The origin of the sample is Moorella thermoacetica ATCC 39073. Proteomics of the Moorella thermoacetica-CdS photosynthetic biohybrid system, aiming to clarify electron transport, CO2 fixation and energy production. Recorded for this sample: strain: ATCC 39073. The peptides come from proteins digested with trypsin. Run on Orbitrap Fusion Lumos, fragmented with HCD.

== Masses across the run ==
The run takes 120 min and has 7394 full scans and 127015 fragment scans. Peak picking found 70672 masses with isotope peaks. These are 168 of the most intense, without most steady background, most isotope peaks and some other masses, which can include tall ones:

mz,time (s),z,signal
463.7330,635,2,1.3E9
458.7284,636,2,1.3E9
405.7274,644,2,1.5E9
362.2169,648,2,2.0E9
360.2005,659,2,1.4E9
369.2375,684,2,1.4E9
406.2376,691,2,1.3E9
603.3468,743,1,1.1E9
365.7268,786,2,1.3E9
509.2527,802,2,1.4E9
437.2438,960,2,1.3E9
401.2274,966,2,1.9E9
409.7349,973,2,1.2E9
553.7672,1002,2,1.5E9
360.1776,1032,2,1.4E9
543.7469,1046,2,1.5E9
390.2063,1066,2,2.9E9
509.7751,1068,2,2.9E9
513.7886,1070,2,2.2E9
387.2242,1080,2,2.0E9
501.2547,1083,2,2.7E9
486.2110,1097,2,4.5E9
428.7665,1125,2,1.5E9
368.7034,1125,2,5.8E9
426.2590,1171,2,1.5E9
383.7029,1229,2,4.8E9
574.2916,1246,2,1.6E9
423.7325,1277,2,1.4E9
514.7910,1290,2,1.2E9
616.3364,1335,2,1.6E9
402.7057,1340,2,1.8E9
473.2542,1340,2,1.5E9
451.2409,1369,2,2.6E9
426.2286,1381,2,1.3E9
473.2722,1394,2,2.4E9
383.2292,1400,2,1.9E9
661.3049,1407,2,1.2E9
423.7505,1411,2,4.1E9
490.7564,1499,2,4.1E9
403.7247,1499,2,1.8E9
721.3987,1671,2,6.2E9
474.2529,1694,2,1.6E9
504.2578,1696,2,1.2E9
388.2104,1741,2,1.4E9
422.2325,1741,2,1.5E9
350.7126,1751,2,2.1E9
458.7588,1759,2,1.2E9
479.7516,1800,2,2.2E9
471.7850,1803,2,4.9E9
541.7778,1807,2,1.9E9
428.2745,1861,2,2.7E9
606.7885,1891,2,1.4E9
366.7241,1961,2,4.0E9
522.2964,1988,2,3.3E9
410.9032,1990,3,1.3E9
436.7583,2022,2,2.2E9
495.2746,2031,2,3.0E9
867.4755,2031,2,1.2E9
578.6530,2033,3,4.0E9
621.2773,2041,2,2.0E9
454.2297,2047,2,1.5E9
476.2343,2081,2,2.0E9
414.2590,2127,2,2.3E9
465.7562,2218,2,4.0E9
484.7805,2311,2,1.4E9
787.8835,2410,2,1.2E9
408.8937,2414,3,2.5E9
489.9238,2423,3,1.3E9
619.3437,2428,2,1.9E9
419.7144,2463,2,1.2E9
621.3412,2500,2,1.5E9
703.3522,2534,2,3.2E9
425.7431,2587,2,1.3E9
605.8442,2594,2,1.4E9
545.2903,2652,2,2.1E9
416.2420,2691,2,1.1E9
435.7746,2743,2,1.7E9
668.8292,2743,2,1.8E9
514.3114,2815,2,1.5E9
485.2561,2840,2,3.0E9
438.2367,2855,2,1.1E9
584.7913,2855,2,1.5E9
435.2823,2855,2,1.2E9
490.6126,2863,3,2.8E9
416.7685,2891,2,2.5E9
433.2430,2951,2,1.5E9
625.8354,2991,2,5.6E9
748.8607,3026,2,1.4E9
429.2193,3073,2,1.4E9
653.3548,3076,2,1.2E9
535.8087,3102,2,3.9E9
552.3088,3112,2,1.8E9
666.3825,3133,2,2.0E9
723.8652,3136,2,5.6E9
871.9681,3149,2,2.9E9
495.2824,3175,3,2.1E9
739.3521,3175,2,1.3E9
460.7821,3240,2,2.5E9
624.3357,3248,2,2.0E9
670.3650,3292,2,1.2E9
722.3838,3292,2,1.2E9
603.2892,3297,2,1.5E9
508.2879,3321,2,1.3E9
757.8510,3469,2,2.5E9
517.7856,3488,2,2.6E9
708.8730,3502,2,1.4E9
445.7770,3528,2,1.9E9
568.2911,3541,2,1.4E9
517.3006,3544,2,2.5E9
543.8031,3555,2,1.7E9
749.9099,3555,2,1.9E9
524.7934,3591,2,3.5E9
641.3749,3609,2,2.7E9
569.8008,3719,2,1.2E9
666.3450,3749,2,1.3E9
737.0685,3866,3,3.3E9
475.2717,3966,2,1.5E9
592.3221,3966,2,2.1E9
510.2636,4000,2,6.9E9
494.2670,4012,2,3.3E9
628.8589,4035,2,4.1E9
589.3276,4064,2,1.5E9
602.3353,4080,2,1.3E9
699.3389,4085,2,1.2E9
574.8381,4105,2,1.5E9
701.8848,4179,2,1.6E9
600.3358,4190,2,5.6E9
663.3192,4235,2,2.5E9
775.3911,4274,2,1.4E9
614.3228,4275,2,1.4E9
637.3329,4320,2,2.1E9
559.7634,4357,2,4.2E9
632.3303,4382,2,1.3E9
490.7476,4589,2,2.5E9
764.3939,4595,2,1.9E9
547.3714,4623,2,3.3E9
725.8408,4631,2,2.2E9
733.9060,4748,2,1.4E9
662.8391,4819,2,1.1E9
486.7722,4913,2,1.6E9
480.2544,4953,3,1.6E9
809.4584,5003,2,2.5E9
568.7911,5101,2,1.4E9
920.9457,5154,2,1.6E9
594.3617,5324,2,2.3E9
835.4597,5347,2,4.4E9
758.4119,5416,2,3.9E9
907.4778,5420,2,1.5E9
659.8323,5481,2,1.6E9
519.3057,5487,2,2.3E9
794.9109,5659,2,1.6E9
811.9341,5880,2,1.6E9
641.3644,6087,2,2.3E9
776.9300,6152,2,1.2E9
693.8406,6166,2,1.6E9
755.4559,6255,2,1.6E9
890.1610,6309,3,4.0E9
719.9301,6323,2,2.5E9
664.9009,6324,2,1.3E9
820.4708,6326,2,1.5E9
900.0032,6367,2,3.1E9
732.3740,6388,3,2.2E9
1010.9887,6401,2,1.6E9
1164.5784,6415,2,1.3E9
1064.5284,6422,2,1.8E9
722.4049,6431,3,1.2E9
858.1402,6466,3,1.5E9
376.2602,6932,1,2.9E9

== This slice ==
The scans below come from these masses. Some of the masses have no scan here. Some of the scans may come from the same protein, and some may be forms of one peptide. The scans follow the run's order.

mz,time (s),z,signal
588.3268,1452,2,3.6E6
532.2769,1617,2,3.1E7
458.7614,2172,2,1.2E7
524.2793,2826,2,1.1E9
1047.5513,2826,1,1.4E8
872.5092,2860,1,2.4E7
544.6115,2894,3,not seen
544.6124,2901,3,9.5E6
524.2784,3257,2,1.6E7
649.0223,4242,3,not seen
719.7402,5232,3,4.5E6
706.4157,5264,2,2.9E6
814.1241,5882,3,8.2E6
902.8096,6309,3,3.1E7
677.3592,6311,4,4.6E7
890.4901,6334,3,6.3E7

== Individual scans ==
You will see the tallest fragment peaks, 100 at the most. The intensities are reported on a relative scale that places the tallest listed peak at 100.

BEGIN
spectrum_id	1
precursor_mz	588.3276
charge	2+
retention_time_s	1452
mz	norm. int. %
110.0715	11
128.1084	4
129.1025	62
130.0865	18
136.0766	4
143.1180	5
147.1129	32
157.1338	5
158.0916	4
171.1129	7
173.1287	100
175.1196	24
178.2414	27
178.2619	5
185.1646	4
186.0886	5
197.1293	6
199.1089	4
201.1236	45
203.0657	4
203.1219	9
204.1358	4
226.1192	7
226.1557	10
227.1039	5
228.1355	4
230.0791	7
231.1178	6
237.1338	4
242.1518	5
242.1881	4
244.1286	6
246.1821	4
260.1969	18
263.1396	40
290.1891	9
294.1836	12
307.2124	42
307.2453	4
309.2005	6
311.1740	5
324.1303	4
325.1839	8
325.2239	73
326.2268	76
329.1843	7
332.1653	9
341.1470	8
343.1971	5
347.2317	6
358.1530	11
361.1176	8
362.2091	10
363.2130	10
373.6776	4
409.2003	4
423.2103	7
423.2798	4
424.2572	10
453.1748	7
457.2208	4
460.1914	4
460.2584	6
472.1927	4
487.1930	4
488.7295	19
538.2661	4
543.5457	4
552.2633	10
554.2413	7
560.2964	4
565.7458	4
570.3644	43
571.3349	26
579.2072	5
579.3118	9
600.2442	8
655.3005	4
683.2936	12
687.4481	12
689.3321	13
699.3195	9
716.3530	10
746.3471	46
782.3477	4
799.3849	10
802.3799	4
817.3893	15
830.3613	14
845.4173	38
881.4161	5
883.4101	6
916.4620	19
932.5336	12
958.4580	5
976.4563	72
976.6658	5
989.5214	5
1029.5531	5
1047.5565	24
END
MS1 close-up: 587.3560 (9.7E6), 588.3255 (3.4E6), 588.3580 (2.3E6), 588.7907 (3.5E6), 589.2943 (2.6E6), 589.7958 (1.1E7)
Peptide candidates:
* KDNMVQTVIK (0.99)
Protein: D-xylose-binding periplasmic protein (Moth_2022, Q2RGX1)
Assigned peaks: y1-H2O = 129.1025, y1-NH3 = 130.0865, y1 = 147.1129, b2-H2O = 226.1192, b2-NH3 = 227.1039, y2-H2O = 242.1881, b2 = 244.1286, y2 = 260.1969, int VQT-H2O = 311.1740, int VQT = 329.1843, b3-NH3 = 341.1470, int DNM = 361.1176, b7(2+) = 409.2003, int DNMV = 460.1914, b4-NH3 = 472.1927, y5-H2O = 570.3644, y5-NH3 = 571.3349, parent-H2O(2+) = 579.3118, y6 = 687.4481, b6-NH3 = 699.3195, b6 = 716.3530, b7-H2O = 799.3849, b7 = 817.3893, b8 = 916.4620, y8 = 932.5336, b9 = 1029.5531, y9 = 1047.5565

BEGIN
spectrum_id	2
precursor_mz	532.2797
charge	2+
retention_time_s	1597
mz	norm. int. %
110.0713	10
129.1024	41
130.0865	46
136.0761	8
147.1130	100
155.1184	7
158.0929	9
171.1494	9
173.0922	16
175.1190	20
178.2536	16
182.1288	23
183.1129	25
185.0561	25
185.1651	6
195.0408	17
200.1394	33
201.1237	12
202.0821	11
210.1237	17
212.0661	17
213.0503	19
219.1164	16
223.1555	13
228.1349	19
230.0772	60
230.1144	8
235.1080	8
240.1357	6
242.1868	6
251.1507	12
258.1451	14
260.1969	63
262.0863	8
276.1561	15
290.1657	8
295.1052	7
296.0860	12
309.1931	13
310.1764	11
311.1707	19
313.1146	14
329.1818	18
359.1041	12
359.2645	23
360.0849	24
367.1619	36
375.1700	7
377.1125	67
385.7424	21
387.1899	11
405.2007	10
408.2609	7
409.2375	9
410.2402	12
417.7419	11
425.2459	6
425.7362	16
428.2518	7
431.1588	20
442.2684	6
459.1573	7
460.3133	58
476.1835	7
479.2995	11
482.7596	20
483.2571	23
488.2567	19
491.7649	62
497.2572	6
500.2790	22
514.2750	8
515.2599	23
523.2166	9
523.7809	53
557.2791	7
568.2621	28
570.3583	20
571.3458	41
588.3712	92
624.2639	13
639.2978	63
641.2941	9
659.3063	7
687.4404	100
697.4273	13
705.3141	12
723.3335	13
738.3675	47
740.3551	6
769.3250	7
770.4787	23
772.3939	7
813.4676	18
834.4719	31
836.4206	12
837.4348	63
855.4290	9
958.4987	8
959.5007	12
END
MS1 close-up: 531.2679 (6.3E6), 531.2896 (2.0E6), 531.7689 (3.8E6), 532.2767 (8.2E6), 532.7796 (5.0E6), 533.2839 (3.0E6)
Against scan 1, this peptide measures about 112.10 Da lighter. The peaks in common include that scan's y1, y2 and y6.
Peptide candidates:
* DNM(ox)VQTVIK (0.90)
Protein: D-xylose-binding periplasmic protein (Moth_2022, Q2RGX1)
Assigned peaks: y1-H2O = 129.1024, y1-NH3 = 130.0865, y1 = 147.1130, a2 = 202.0821, b2-H2O = 212.0661, b2-NH3 = 213.0503, b2 = 230.0772, y2-H2O = 242.1868, y2 = 260.1969, int VQT-H2O = 311.1707, b3-CH4SO = 313.1146, int VQT = 329.1818, b3-H2O = 359.1041, y3 = 359.2645, b3-NH3 = 360.0849, int M(ox)VQ = 375.1700, b3 = 377.1125, y7-CH4SO(2+) = 385.7424, y7(2+) = 417.7419, int VQTV = 428.2518, int QTVI = 442.2684, b4-NH3 = 459.1573, y4 = 460.3133, b4 = 476.1835, parent-CH4SO(2+) = 500.2790, y5-H2O = 570.3583, y5-NH3 = 571.3458, y5 = 588.3712, y6 = 687.4404, b7-CH4SO = 740.3551, y7-CH4SO = 770.4787, y7 = 834.4719
Further peaks fit a co-eluting peptide: QVVVAYEEK, charge 2, m/z 532.78; its peaks: b2 = 228.1349, y2 = 276.1561, y3 = 405.2007, y4 = 568.2621, y5 = 639.2978, y6 = 738.3675, y7 = 837.4348

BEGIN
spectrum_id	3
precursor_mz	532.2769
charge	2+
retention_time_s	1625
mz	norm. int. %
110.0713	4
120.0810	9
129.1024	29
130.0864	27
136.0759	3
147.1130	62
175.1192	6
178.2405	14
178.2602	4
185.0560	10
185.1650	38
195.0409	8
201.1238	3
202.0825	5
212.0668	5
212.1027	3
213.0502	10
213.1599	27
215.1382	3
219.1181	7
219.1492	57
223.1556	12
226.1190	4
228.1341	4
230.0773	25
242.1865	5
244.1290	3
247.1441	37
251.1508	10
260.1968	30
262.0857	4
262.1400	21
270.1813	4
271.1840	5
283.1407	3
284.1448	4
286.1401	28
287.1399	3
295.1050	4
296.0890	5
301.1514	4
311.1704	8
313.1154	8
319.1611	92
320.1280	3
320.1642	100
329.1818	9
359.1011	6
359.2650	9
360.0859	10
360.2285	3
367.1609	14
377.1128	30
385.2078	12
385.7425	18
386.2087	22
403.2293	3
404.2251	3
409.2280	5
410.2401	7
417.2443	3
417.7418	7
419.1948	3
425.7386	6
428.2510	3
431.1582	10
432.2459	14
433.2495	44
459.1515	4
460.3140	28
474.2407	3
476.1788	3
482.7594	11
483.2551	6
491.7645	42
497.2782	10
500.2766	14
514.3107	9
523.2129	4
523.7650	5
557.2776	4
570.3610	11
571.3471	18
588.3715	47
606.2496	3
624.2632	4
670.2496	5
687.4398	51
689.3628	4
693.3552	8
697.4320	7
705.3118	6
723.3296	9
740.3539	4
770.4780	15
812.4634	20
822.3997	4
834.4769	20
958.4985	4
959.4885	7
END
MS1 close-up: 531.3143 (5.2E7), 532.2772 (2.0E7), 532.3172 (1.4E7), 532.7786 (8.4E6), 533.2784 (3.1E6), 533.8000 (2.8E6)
The same precursor as scan 2 and at about the same time. The peaks in common include scan 2's y1, y2, y3, y4, y5, y6, y7 and y7(2+).
Peptide candidates:
* DNM(ox)VQTVIK (0.99)
Protein: D-xylose-binding periplasmic protein (Moth_2022, Q2RGX1)
Assigned peaks: y1-H2O = 129.1024, y1-NH3 = 130.0864, y1 = 147.1130, a2 = 202.0825, b2-H2O = 212.0668, b2-NH3 = 213.0502, b2 = 230.0773, y2-H2O = 242.1865, y2 = 260.1968, int VQT-H2O = 311.1704, b3-CH4SO = 313.1154, int VQT = 329.1818, b3-H2O = 359.1011, y3 = 359.2650, b3-NH3 = 360.0859, b3 = 377.1128, y7-CH4SO(2+) = 385.7425, y7-NH3(2+) = 409.2280, y7(2+) = 417.7418, int VQTV = 428.2510, b4-NH3 = 459.1515, y4 = 460.3140, b4 = 476.1788, parent-CH4SO(2+) = 500.2766, parent-NH3(2+) = 523.7650, y5-H2O = 570.3610, y5-NH3 = 571.3471, y5 = 588.3715, y6 = 687.4398, b7-CH4SO = 740.3539, y7-CH4SO = 770.4780, y7 = 834.4769

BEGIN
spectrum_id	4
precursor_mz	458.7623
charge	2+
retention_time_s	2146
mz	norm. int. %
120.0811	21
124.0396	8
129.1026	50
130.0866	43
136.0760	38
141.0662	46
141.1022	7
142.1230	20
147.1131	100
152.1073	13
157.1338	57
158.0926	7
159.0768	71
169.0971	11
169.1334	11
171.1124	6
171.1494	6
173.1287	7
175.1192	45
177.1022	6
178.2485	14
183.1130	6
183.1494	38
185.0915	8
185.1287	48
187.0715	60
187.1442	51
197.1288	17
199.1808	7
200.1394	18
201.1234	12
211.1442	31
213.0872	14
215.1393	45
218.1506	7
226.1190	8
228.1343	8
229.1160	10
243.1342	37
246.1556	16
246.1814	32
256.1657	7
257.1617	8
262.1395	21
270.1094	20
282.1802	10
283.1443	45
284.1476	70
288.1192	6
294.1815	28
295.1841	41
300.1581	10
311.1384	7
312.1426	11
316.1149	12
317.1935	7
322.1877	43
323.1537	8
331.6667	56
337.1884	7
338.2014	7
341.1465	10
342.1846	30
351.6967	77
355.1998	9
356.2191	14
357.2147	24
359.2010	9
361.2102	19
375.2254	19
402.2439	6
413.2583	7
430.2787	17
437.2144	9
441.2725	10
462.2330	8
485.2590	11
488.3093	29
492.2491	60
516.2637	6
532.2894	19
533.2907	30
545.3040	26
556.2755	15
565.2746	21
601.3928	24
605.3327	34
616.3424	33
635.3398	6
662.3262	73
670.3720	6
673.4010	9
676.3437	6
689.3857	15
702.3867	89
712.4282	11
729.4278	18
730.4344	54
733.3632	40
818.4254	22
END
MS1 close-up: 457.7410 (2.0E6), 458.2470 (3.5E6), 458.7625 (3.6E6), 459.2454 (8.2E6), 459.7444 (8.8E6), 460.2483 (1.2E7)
Peptide candidates:
* LTPIMVDK (0.99)
Protein: D-xylose-binding periplasmic protein (Moth_2022, Q2RGX1)
Assigned peaks: y1-H2O = 129.1026, y1-NH3 = 130.0866, y1 = 147.1131, a2 = 187.1442, b2-H2O = 197.1288, b2 = 215.1393, y2 = 262.1395, b3-H2O = 294.1815, int PIM = 342.1846, y6(2+) = 351.6967, y3 = 361.2102, y4 = 492.2491, y5 = 605.3327, y6 = 702.3867

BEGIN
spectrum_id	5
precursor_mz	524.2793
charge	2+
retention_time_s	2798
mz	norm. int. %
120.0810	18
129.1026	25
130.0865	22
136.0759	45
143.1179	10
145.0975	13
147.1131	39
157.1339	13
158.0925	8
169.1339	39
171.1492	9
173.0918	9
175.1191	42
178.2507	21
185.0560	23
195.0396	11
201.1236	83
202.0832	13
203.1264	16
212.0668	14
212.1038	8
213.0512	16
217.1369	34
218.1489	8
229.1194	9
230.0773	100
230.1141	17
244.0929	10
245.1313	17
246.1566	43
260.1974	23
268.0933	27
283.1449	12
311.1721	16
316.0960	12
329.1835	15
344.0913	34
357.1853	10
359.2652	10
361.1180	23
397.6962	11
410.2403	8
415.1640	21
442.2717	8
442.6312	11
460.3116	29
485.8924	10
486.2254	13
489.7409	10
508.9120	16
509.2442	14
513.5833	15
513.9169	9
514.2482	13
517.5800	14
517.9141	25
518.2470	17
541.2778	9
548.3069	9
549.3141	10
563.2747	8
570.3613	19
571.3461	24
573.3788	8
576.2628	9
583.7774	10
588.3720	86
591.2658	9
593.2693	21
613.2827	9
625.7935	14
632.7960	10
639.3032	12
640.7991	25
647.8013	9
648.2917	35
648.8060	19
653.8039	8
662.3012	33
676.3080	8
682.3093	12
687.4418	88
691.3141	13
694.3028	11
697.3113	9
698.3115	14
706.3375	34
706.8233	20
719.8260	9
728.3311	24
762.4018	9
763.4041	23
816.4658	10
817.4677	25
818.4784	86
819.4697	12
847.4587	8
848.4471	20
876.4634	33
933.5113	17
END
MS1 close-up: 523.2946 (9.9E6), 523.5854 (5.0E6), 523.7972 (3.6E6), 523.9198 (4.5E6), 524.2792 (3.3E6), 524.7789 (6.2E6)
Compared with scan 3, the neutral mass is about 16.00 Da lighter. The peaks in common include that scan's b2, y1, y2, y3, y4, y5 and y6. Shifted by that mass: that scan's b3 to 361.1180, y7 to 818.4784.
Peptide candidates:
* DNMVQTVIK (0.99)
Protein: D-xylose-binding periplasmic protein (Moth_2022, Q2RGX1)
Assigned peaks: y1-H2O = 129.1026, y1-NH3 = 130.0865, y1 = 147.1131, a2 = 202.0832, b2-H2O = 212.0668, b2-NH3 = 213.0512, b2 = 230.0773, y2 = 260.1974, int VQT-H2O = 311.1721, int VQT = 329.1835, b3-NH3 = 344.0913, y3 = 359.2652, b3 = 361.1180, y4 = 460.3116, y5-H2O = 570.3613, y5-NH3 = 571.3461, y5 = 588.3720, y6 = 687.4418, y7 = 818.4784

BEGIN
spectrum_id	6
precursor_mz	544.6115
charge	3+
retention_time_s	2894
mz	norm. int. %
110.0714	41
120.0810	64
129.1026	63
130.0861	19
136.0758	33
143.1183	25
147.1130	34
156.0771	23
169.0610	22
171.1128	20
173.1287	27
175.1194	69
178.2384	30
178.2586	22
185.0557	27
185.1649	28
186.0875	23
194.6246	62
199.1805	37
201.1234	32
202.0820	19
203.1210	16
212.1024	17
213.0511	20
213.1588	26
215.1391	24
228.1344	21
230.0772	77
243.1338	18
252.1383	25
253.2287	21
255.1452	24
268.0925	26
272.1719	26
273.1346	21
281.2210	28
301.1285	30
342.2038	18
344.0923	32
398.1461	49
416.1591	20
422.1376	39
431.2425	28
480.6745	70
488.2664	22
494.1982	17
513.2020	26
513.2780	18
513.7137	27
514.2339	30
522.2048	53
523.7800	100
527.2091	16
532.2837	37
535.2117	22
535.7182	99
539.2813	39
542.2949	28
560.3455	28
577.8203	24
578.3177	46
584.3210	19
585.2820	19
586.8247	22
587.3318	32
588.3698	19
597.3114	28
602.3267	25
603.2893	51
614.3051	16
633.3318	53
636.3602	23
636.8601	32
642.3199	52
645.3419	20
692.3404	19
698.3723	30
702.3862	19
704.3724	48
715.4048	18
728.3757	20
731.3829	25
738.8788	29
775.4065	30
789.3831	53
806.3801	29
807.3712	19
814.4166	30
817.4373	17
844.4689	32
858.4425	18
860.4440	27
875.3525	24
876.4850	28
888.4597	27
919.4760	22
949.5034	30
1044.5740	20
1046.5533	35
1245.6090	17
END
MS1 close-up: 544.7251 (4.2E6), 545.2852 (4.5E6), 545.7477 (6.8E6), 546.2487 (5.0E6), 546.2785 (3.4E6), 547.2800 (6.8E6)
Relative to scan 5, the neutral mass is about 584.27 Da heavier. The peaks in common include that scan's b2 and y1. Shifted by that mass: that scan's y2 to 844.4689 (y7 here).
Peptide candidates:
* DNMVQTVIKDGFHK (0.99)
Protein: D-xylose-binding periplasmic protein (Moth_2022, Q2RGX1)
Assigned peaks: imm. H = 110.0714, imm. F = 120.0810, y1-H2O = 129.1026, y1-NH3 = 130.0861, y1 = 147.1130, a2 = 202.0820, b2-NH3 = 213.0511, b2 = 230.0772, b3-NH3 = 344.0923, y3 = 431.2425, y4 = 488.2664, y10-H2O(2+) = 577.8203, y10-NH3(2+) = 578.3177, y5-H2O = 585.2820, y10(2+) = 586.8247, y10(2+) M+1 = 587.3318, y5 = 603.2893, y11(2+) = 636.3602, y11(2+) M+1 = 636.8601, y6 = 731.3829, y7 = 844.4689

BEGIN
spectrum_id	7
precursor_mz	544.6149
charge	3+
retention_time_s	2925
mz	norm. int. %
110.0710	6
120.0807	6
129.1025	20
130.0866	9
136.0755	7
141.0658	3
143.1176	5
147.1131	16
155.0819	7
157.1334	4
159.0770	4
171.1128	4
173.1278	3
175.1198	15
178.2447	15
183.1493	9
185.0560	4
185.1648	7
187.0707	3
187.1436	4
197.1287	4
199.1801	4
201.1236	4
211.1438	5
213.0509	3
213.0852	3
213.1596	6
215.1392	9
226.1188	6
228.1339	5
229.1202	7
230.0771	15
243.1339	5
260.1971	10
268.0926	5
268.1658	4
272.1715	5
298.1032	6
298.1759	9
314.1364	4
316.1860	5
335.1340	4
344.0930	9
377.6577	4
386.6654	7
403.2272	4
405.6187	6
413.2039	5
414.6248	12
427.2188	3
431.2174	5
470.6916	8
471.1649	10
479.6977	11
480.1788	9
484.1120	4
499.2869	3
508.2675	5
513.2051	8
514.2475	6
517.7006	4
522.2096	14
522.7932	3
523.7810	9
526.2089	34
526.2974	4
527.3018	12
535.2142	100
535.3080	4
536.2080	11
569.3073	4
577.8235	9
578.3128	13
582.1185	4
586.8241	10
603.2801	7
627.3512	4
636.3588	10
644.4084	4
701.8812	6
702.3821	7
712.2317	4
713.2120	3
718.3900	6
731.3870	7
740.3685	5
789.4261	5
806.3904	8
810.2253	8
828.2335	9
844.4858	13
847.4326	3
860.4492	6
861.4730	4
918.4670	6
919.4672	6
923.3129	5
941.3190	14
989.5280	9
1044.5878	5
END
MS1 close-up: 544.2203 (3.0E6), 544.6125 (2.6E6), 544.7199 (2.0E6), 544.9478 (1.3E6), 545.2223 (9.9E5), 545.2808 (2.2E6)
Same precursor as scan 6. Recurring here: scan 6's b2, y1, y5, y6, y10(2+) and y11(2+).
Peptide candidates:
* DNMVQTVIKDGFHK (0.99)
Protein: D-xylose-binding periplasmic protein (Moth_2022, Q2RGX1)
Assigned peaks: imm. H = 110.0710, imm. F = 120.0807, y1-H2O = 129.1025, y1-NH3 = 130.0866, y1 = 147.1131, b2-NH3 = 213.0509, b2 = 230.0771, b3-NH3 = 344.0930, y9(2+) = 522.7932, y10-H2O(2+) = 577.8235, y10-NH3(2+) = 578.3128, y10(2+) = 586.8241, y5 = 603.2801, y11-H2O(2+) = 627.3512, y11(2+) = 636.3588, y12(2+) = 701.8812, y12(2+) M+1 = 702.3821, y6 = 731.3870, y9 = 1044.5878

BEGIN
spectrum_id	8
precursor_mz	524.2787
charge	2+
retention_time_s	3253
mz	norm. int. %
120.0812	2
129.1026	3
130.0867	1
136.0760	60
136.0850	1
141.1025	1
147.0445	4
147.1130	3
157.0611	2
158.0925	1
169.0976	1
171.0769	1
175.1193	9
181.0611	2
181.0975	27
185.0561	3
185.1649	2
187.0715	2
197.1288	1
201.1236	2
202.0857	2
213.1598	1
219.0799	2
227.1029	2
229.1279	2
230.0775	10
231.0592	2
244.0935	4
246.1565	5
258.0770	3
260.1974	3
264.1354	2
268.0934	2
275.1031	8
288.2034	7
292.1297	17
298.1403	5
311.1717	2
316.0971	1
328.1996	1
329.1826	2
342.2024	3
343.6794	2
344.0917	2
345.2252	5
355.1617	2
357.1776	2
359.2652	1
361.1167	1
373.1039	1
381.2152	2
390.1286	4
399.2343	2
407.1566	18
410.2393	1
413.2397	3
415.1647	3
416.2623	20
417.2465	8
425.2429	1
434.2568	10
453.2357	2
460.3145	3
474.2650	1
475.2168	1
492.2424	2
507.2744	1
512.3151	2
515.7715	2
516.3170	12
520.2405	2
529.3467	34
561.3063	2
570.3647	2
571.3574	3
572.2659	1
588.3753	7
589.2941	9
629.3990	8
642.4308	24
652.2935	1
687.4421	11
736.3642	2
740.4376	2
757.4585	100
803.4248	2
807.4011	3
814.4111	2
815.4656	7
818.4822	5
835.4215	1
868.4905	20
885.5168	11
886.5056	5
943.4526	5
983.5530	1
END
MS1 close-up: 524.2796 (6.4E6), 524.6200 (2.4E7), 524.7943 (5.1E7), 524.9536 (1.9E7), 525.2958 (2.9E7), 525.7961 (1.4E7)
The same precursor as scan 5, but 8 min later. The peaks in common include scan 5's b3, y1, y2, y3, y4, y5, y6 and y7.
Peptide candidates:
* DNMVQTVIK (0.90)
Protein: D-xylose-binding periplasmic protein (Moth_2022, Q2RGX1)
Assigned peaks: y1-H2O = 129.1026, y1-NH3 = 130.0867, y1 = 147.1130, a2 = 202.0857, b2 = 230.0775, y2 = 260.1974, b3-NH3 = 344.0917, y3 = 359.2652, b3 = 361.1167, y4 = 460.3145, parent-NH3(2+) = 515.7715, y5-H2O = 570.3647, y5 = 588.3753, y6 = 687.4421, y7 = 818.4822
Further peaks fit a co-eluting peptide: YQDILAVAR, charge 2, m/z 524.79; its peaks: y1 = 175.1193, y2 = 246.1565, b2 = 292.1297, y3 = 345.2252, b3 = 407.1566, y4 = 416.2623, b4 = 520.2405, y5 = 529.3467, y6 = 642.4308, y7 = 757.4585, y8 = 885.5168

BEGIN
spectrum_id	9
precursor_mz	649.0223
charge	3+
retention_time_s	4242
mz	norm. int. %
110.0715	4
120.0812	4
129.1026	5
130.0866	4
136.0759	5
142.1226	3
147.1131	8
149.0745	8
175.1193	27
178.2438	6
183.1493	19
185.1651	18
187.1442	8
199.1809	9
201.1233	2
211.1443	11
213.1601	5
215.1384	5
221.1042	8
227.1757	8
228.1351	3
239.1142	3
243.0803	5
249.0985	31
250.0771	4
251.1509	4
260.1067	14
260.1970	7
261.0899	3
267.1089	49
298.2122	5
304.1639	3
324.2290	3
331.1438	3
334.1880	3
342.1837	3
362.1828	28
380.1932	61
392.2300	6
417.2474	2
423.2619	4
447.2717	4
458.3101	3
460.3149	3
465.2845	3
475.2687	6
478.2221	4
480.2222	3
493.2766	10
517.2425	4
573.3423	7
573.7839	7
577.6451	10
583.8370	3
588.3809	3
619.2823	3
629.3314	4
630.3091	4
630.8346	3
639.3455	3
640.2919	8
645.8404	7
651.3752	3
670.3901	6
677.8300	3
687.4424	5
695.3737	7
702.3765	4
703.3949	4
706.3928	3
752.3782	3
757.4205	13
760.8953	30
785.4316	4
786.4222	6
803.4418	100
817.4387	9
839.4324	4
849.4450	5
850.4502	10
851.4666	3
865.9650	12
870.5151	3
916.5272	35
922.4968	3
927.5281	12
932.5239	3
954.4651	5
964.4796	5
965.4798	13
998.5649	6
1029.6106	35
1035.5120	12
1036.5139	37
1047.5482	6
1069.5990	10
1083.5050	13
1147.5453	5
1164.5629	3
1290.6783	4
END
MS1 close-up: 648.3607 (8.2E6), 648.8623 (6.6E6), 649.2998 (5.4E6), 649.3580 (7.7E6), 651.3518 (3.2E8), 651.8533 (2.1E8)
Compared with scan 1, this peptide measures about 769.40 Da heavier. Recurring here: scan 1's y1, y2, y6, y8 and y9.
Peptide candidates:
* LTPIMVDKDNMVQTVIK (0.90)
Protein: D-xylose-binding periplasmic protein (Moth_2022, Q2RGX1)
Assigned peaks: y1-H2O = 129.1026, y1-NH3 = 130.0866, y1 = 147.1131, a2 = 187.1442, b2 = 215.1384, y2 = 260.1970, y4 = 460.3149, y15(3+) = 577.6451, y11(2+) = 645.8404, y6 = 687.4424, y12(2+) = 695.3737, y13-NH3(2+) = 752.3782, y13(2+) = 760.8953, y14(2+) = 817.4387, y15(2+) = 865.9650, y8 = 932.5239, y9 = 1047.5482, y11 = 1290.6783

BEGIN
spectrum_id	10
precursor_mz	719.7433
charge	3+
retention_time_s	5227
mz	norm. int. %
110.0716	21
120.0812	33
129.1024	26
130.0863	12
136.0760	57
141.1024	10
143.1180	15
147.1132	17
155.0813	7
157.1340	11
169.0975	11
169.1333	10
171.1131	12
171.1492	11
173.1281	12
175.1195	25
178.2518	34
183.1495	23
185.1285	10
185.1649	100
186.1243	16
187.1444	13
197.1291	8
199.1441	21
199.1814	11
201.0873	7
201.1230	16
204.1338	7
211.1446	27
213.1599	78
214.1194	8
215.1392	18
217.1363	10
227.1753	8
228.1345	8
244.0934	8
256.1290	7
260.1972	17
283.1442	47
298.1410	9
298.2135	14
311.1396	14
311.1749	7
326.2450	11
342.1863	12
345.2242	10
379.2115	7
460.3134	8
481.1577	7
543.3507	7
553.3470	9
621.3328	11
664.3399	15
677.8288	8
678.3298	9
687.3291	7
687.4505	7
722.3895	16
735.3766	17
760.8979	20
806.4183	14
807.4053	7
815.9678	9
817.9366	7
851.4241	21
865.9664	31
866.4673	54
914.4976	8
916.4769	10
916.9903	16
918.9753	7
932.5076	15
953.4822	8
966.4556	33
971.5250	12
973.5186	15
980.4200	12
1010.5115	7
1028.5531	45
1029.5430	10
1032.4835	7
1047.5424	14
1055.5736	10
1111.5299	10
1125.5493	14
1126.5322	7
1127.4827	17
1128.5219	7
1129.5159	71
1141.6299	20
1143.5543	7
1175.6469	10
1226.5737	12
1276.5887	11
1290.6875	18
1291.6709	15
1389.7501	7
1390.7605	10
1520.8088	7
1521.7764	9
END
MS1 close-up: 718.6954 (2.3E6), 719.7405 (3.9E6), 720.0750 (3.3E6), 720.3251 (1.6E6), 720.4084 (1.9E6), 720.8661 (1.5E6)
Compared with scan 9, this peptide measures about 212.16 Da heavier. The peaks in common include that scan's y1, y2, y4, y6, y9, y11, y13(2+) and y15(2+).
Peptide candidates:
* VLLTPIMVDKDNMVQTVIK (0.99)
Protein: D-xylose-binding periplasmic protein (Moth_2022, Q2RGX1)
Assigned peaks: y1-H2O = 129.1024, y1-NH3 = 130.0863, y1 = 147.1132, a2 = 185.1649, b2 = 213.1599, y2 = 260.1972, b3 = 326.2450, int PIM = 342.1863, y4 = 460.3134, y6 = 687.4505, y13(2+) = 760.8979, y15(2+) = 865.9664, y15(2+) M+1 = 866.4673, y16(2+) = 916.4769, y9-H2O = 1029.5430, y9 = 1047.5424, y10 = 1175.6469, y11 = 1290.6875, y12 = 1389.7501, y12 M+1 = 1390.7605

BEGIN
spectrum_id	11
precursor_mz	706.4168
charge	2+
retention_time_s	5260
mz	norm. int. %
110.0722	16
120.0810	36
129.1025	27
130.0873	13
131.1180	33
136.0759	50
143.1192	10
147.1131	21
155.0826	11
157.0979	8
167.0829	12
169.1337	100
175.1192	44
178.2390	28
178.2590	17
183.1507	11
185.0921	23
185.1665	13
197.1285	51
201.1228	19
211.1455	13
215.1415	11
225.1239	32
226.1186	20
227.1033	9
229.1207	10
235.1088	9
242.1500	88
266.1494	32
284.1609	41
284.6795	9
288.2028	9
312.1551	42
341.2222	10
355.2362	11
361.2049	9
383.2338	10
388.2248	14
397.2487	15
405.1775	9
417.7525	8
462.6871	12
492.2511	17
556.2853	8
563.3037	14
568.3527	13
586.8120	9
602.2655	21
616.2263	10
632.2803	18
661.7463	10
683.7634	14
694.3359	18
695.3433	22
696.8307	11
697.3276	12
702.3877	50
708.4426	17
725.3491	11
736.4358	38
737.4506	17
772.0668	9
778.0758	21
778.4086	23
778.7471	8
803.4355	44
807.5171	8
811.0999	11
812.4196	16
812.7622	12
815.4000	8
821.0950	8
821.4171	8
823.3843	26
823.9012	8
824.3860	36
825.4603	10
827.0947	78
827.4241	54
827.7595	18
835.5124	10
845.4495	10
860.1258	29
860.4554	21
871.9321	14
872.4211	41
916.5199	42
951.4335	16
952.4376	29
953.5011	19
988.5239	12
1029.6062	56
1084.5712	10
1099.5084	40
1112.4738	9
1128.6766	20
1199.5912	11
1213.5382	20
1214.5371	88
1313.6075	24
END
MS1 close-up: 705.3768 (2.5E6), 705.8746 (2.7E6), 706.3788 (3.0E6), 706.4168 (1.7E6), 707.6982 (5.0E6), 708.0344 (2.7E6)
Relative to scan 4, this peptide measures about 495.31 Da heavier. The peaks in common include scan 4's y1, y3, y4 and y6.
Peptide candidates:
* VPSVLLTPIMVDK (0.99)
Protein: D-xylose-binding periplasmic protein (Moth_2022, Q2RGX1)
Assigned peaks: y1-H2O = 129.1025, y1-NH3 = 130.0873, y1 = 147.1131, a2 = 169.1337, b2 = 197.1285, b3-H2O = 266.1494, b3 = 284.1609, a4 = 355.2362, y3 = 361.2049, b4 = 383.2338, int PSVL = 397.2487, y4 = 492.2511, int PIMVD = 556.2853, y6 = 702.3877, y7 = 803.4355, y8 = 916.5199, y9 = 1029.6062, y10 = 1128.6766

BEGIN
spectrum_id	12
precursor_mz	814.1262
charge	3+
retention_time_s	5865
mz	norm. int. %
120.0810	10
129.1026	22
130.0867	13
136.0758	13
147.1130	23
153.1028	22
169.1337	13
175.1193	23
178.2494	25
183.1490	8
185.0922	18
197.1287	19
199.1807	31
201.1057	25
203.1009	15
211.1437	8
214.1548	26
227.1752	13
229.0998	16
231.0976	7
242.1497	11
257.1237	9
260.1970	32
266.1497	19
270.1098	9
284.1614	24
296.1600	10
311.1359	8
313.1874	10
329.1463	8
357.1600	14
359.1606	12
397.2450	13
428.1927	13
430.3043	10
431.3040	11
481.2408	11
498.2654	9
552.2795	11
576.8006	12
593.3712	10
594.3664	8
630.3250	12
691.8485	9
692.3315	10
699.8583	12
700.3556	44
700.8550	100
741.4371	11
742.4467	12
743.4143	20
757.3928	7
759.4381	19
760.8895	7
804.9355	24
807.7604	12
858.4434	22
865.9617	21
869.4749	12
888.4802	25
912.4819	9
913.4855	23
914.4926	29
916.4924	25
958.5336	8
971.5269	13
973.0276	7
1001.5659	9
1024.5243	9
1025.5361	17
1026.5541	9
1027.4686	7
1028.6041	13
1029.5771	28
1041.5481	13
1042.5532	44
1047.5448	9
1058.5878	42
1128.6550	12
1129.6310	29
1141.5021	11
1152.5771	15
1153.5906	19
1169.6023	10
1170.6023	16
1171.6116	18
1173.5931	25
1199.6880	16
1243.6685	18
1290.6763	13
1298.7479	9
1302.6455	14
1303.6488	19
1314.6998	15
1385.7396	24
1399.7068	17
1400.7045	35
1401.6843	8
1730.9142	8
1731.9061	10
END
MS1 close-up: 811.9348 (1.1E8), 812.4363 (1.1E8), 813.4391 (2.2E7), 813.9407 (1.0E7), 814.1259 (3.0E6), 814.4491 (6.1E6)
Compared with scan 10, the neutral mass is about 283.15 Da heavier. Recurring here: scan 10's y1, y2, y9, y11, y13(2+), y15(2+) and y16(2+).
Peptide candidates:
* VPSVLLTPIMVDKDNMVQTVIK (0.99)
Protein: D-xylose-binding periplasmic protein (Moth_2022, Q2RGX1)
Assigned peaks: y1-H2O = 129.1026, y1-NH3 = 130.0867, y1 = 147.1130, a2 = 169.1337, b2 = 197.1287, y2 = 260.1970, b3-H2O = 266.1497, b3 = 284.1614, y13(2+) = 760.8895, y15(2+) = 865.9617, y16(2+) = 916.4924, y17(2+) = 973.0276, y18(2+) = 1029.5771, b19(2+) = 1041.5481, y9 = 1047.5448, y11 = 1290.6763, y15 = 1730.9142, y15 M+1 = 1731.9061

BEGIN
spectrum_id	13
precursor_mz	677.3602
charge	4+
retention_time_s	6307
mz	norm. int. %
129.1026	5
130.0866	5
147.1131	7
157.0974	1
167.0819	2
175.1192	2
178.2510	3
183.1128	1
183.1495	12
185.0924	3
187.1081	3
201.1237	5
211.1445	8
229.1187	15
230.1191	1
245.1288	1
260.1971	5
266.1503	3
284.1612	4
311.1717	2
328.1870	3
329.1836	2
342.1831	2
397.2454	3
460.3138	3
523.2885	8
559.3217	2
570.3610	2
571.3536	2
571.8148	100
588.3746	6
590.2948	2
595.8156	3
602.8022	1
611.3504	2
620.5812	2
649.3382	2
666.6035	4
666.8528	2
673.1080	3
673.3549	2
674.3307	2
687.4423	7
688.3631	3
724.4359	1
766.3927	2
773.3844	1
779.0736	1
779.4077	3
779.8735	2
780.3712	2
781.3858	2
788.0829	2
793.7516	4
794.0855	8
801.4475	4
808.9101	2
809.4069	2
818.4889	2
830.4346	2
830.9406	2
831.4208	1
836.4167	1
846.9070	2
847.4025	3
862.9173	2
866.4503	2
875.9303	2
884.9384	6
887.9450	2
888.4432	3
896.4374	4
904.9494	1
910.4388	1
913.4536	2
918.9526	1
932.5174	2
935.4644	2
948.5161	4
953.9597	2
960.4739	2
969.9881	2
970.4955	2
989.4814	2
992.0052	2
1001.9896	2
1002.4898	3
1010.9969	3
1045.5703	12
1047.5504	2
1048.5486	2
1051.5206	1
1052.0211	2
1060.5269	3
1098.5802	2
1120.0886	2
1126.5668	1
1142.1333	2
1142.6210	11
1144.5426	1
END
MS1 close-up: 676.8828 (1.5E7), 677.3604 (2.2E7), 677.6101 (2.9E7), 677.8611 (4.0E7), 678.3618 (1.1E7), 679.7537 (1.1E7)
Relative to scan 12, this peptide measures about 266.05 Da heavier. Recurring here: that scan's y1, y2 and y9.
Peptide candidates:
* IDVPSVLLTPIMVDKDNMVQTVIK and a potassium ion in place of a proton (+37.956 Da), position not fixed by the fragments (0.90)
Protein: D-xylose-binding periplasmic protein (Moth_2022, Q2RGX1)
Assigned peaks: y1-H2O = 129.1026, y1-NH3 = 130.0866, y1 = 147.1131, a2 = 201.1237, b2 = 229.1187, y2 = 260.1971, int VPS-H2O = 266.1503, int VPS = 284.1612, int VQT-H2O = 311.1717, b3 = 328.1870, int VQT = 329.1836, int PIM = 342.1831, int PSVL = 397.2454, y4 = 460.3138, y5-H2O = 570.3610, y5-NH3 = 571.3536, y5 = 588.3746, y15(3+) = 590.2948, parent-NH3(4+) = 673.1080, parent-NH3(4+) M+1 = 673.3549, y6 = 687.4423, y13(2+) = 779.8735, y13(2+) M+1 = 780.3712, y21(3+) = 793.7516, y21(3+) M+1 = 794.0855, y7-NH3 = 801.4475, y7 = 818.4889, b15(2+) = 830.4346, b15(2+) M+1 = 830.9406, y14(2+) = 836.4167, y15-H2O(2+) = 875.9303, y15(2+) = 884.9384, b16(2+) = 887.9450, b16(2+) M+1 = 888.4432, y8 = 932.5174, y16(2+) = 935.4644, y17(2+) = 992.0052, b18-NH3(2+) = 1001.9896, b18-NH3(2+) M+1 = 1002.4898, y9 = 1047.5504, y18(2+) = 1048.5486, b19-NH3(2+) = 1051.5206, b19-NH3(2+) M+1 = 1052.0211

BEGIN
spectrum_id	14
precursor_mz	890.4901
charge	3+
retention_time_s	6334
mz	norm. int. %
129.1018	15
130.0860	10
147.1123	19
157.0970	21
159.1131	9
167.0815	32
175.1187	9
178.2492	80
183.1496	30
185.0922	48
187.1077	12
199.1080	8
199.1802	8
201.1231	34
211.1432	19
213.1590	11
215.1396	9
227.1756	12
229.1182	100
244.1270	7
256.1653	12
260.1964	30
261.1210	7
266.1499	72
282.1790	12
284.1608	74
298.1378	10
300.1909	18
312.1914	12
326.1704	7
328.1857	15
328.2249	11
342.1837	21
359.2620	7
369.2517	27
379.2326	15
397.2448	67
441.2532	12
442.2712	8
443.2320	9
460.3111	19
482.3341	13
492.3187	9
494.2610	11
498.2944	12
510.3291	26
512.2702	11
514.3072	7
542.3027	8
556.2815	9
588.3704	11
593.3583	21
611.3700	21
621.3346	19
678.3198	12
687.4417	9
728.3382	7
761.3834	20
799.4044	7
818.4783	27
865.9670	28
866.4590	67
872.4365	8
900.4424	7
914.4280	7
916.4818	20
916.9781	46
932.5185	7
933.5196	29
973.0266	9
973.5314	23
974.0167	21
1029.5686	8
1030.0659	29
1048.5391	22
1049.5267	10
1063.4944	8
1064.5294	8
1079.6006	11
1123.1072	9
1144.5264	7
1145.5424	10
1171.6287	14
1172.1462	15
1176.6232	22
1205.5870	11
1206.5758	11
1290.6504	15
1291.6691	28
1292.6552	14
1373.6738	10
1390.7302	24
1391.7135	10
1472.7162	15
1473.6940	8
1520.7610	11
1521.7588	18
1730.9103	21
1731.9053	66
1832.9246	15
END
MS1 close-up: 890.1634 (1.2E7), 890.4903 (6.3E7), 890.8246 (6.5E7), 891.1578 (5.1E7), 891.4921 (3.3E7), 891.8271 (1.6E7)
Relative to scan 13, this peptide measures about 36.96 Da lighter. Recurring here: scan 13's b2, b3, y1, y2, y4, y5, y6 and y7. Shifted by that mass, divided by the ion's charge: that scan's y13(2+) to 761.3834, y15(2+) to 866.4590, y16(2+) to 916.9781, y17(2+) to 973.5314, y18(2+) to 1030.0659.
Peptide candidates:
* IDVPSVLLTPIMVDKDN(deam)MVQTVIK (0.95)
Protein: D-xylose-binding periplasmic protein (Moth_2022, Q2RGX1)
Assigned peaks: y1-H2O = 129.1018, y1-NH3 = 130.0860, y1 = 147.1123, int PS-CO = 157.0970, int SV-CO = 159.1131, int PS-H2O = 167.0815, int PI-CO = 183.1496, int PS = 185.0922, int SV = 187.1077, int TP = 199.1080, int LL-CO = 199.1802, a2 = 201.1231, int PI = 211.1432, int VL = 213.1590, int LT = 215.1396, int LL = 227.1756, b2 = 229.1182, int DK = 244.1270, y2 = 260.1964, int VPS-H2O = 266.1499, int VPS = 284.1608, a3 = 300.1909, int LTP = 312.1914, b3 = 328.1857, int LLT = 328.2249, int PIM = 342.1837, y3 = 359.2620, int PSVL = 397.2448, int PIMV = 441.2532, int TPIM = 443.2320, y4 = 460.3111, b5-H2O = 494.2610, int PSVLL = 510.3291, b5 = 512.2702, int PIMVD = 556.2815, y5 = 588.3704, y6 = 687.4417, y13(2+) = 761.3834, y7 = 818.4783, y15(2+) = 866.4590, y8-NH3 = 916.4818, y16(2+) = 916.9781, y8 = 933.5196, y17(2+) = 973.5314, y18(2+) = 1030.0659, y9 = 1048.5391, y19(2+) = 1079.6006, y20(2+) = 1123.1072, y21(2+) = 1171.6287, y10 = 1176.6232, y11 = 1291.6691, y12-NH3 = 1373.6738, y12 = 1390.7302, y13 = 1521.7588, y15 = 1731.9053, y16 = 1832.9246

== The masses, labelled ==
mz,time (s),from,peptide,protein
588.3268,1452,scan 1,KDNMVQTVIK,D-xylose-binding periplasmic protein (Q2RGX1)
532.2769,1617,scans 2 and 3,DNM(ox)VQTVIK,D-xylose-binding periplasmic protein (Q2RGX1)
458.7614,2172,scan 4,LTPIMVDK,D-xylose-binding periplasmic protein (Q2RGX1)
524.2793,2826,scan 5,DNMVQTVIK,D-xylose-binding periplasmic protein (Q2RGX1)
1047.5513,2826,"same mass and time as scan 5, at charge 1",DNMVQTVIK,D-xylose-binding periplasmic protein (Q2RGX1)
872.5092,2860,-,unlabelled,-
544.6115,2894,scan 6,DNMVQTVIKDGFHK,D-xylose-binding periplasmic protein (Q2RGX1)
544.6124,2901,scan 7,DNMVQTVIKDGFHK,D-xylose-binding periplasmic protein (Q2RGX1)
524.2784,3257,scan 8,DNMVQTVIK,D-xylose-binding periplasmic protein (Q2RGX1)
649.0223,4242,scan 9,LTPIMVDKDNMVQTVIK,D-xylose-binding periplasmic protein (Q2RGX1)
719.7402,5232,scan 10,VLLTPIMVDKDNMVQTVIK,D-xylose-binding periplasmic protein (Q2RGX1)
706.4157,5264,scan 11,VPSVLLTPIMVDK,D-xylose-binding periplasmic protein (Q2RGX1)
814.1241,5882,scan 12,VPSVLLTPIMVDKDNMVQTVIK,D-xylose-binding periplasmic protein (Q2RGX1)
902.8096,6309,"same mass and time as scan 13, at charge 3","IDVPSVLLTPIMVDKDNMVQTVIK and a potassium ion in place of a proton (+37.956 Da), position not fixed by the fragments",D-xylose-binding periplasmic protein (Q2RGX1)
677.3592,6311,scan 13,"IDVPSVLLTPIMVDKDNMVQTVIK, carrying a potassium ion in place of a proton (+37.956 Da) at an undetermined site",D-xylose-binding periplasmic protein (Q2RGX1)
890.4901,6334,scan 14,IDVPSVLLTPIMVDKDN(deam)MVQTVIK,D-xylose-binding periplasmic protein (Q2RGX1)

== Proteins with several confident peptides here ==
- Scans 1, 2, 3, 4, 5, 6, 7, 8, 9, 10, 11, 12, 13 and 14: 9 peptides of D-xylose-binding periplasmic protein (Moth_2022, Q2RGX1). These scans cover residues 321-349 of its 381 residues.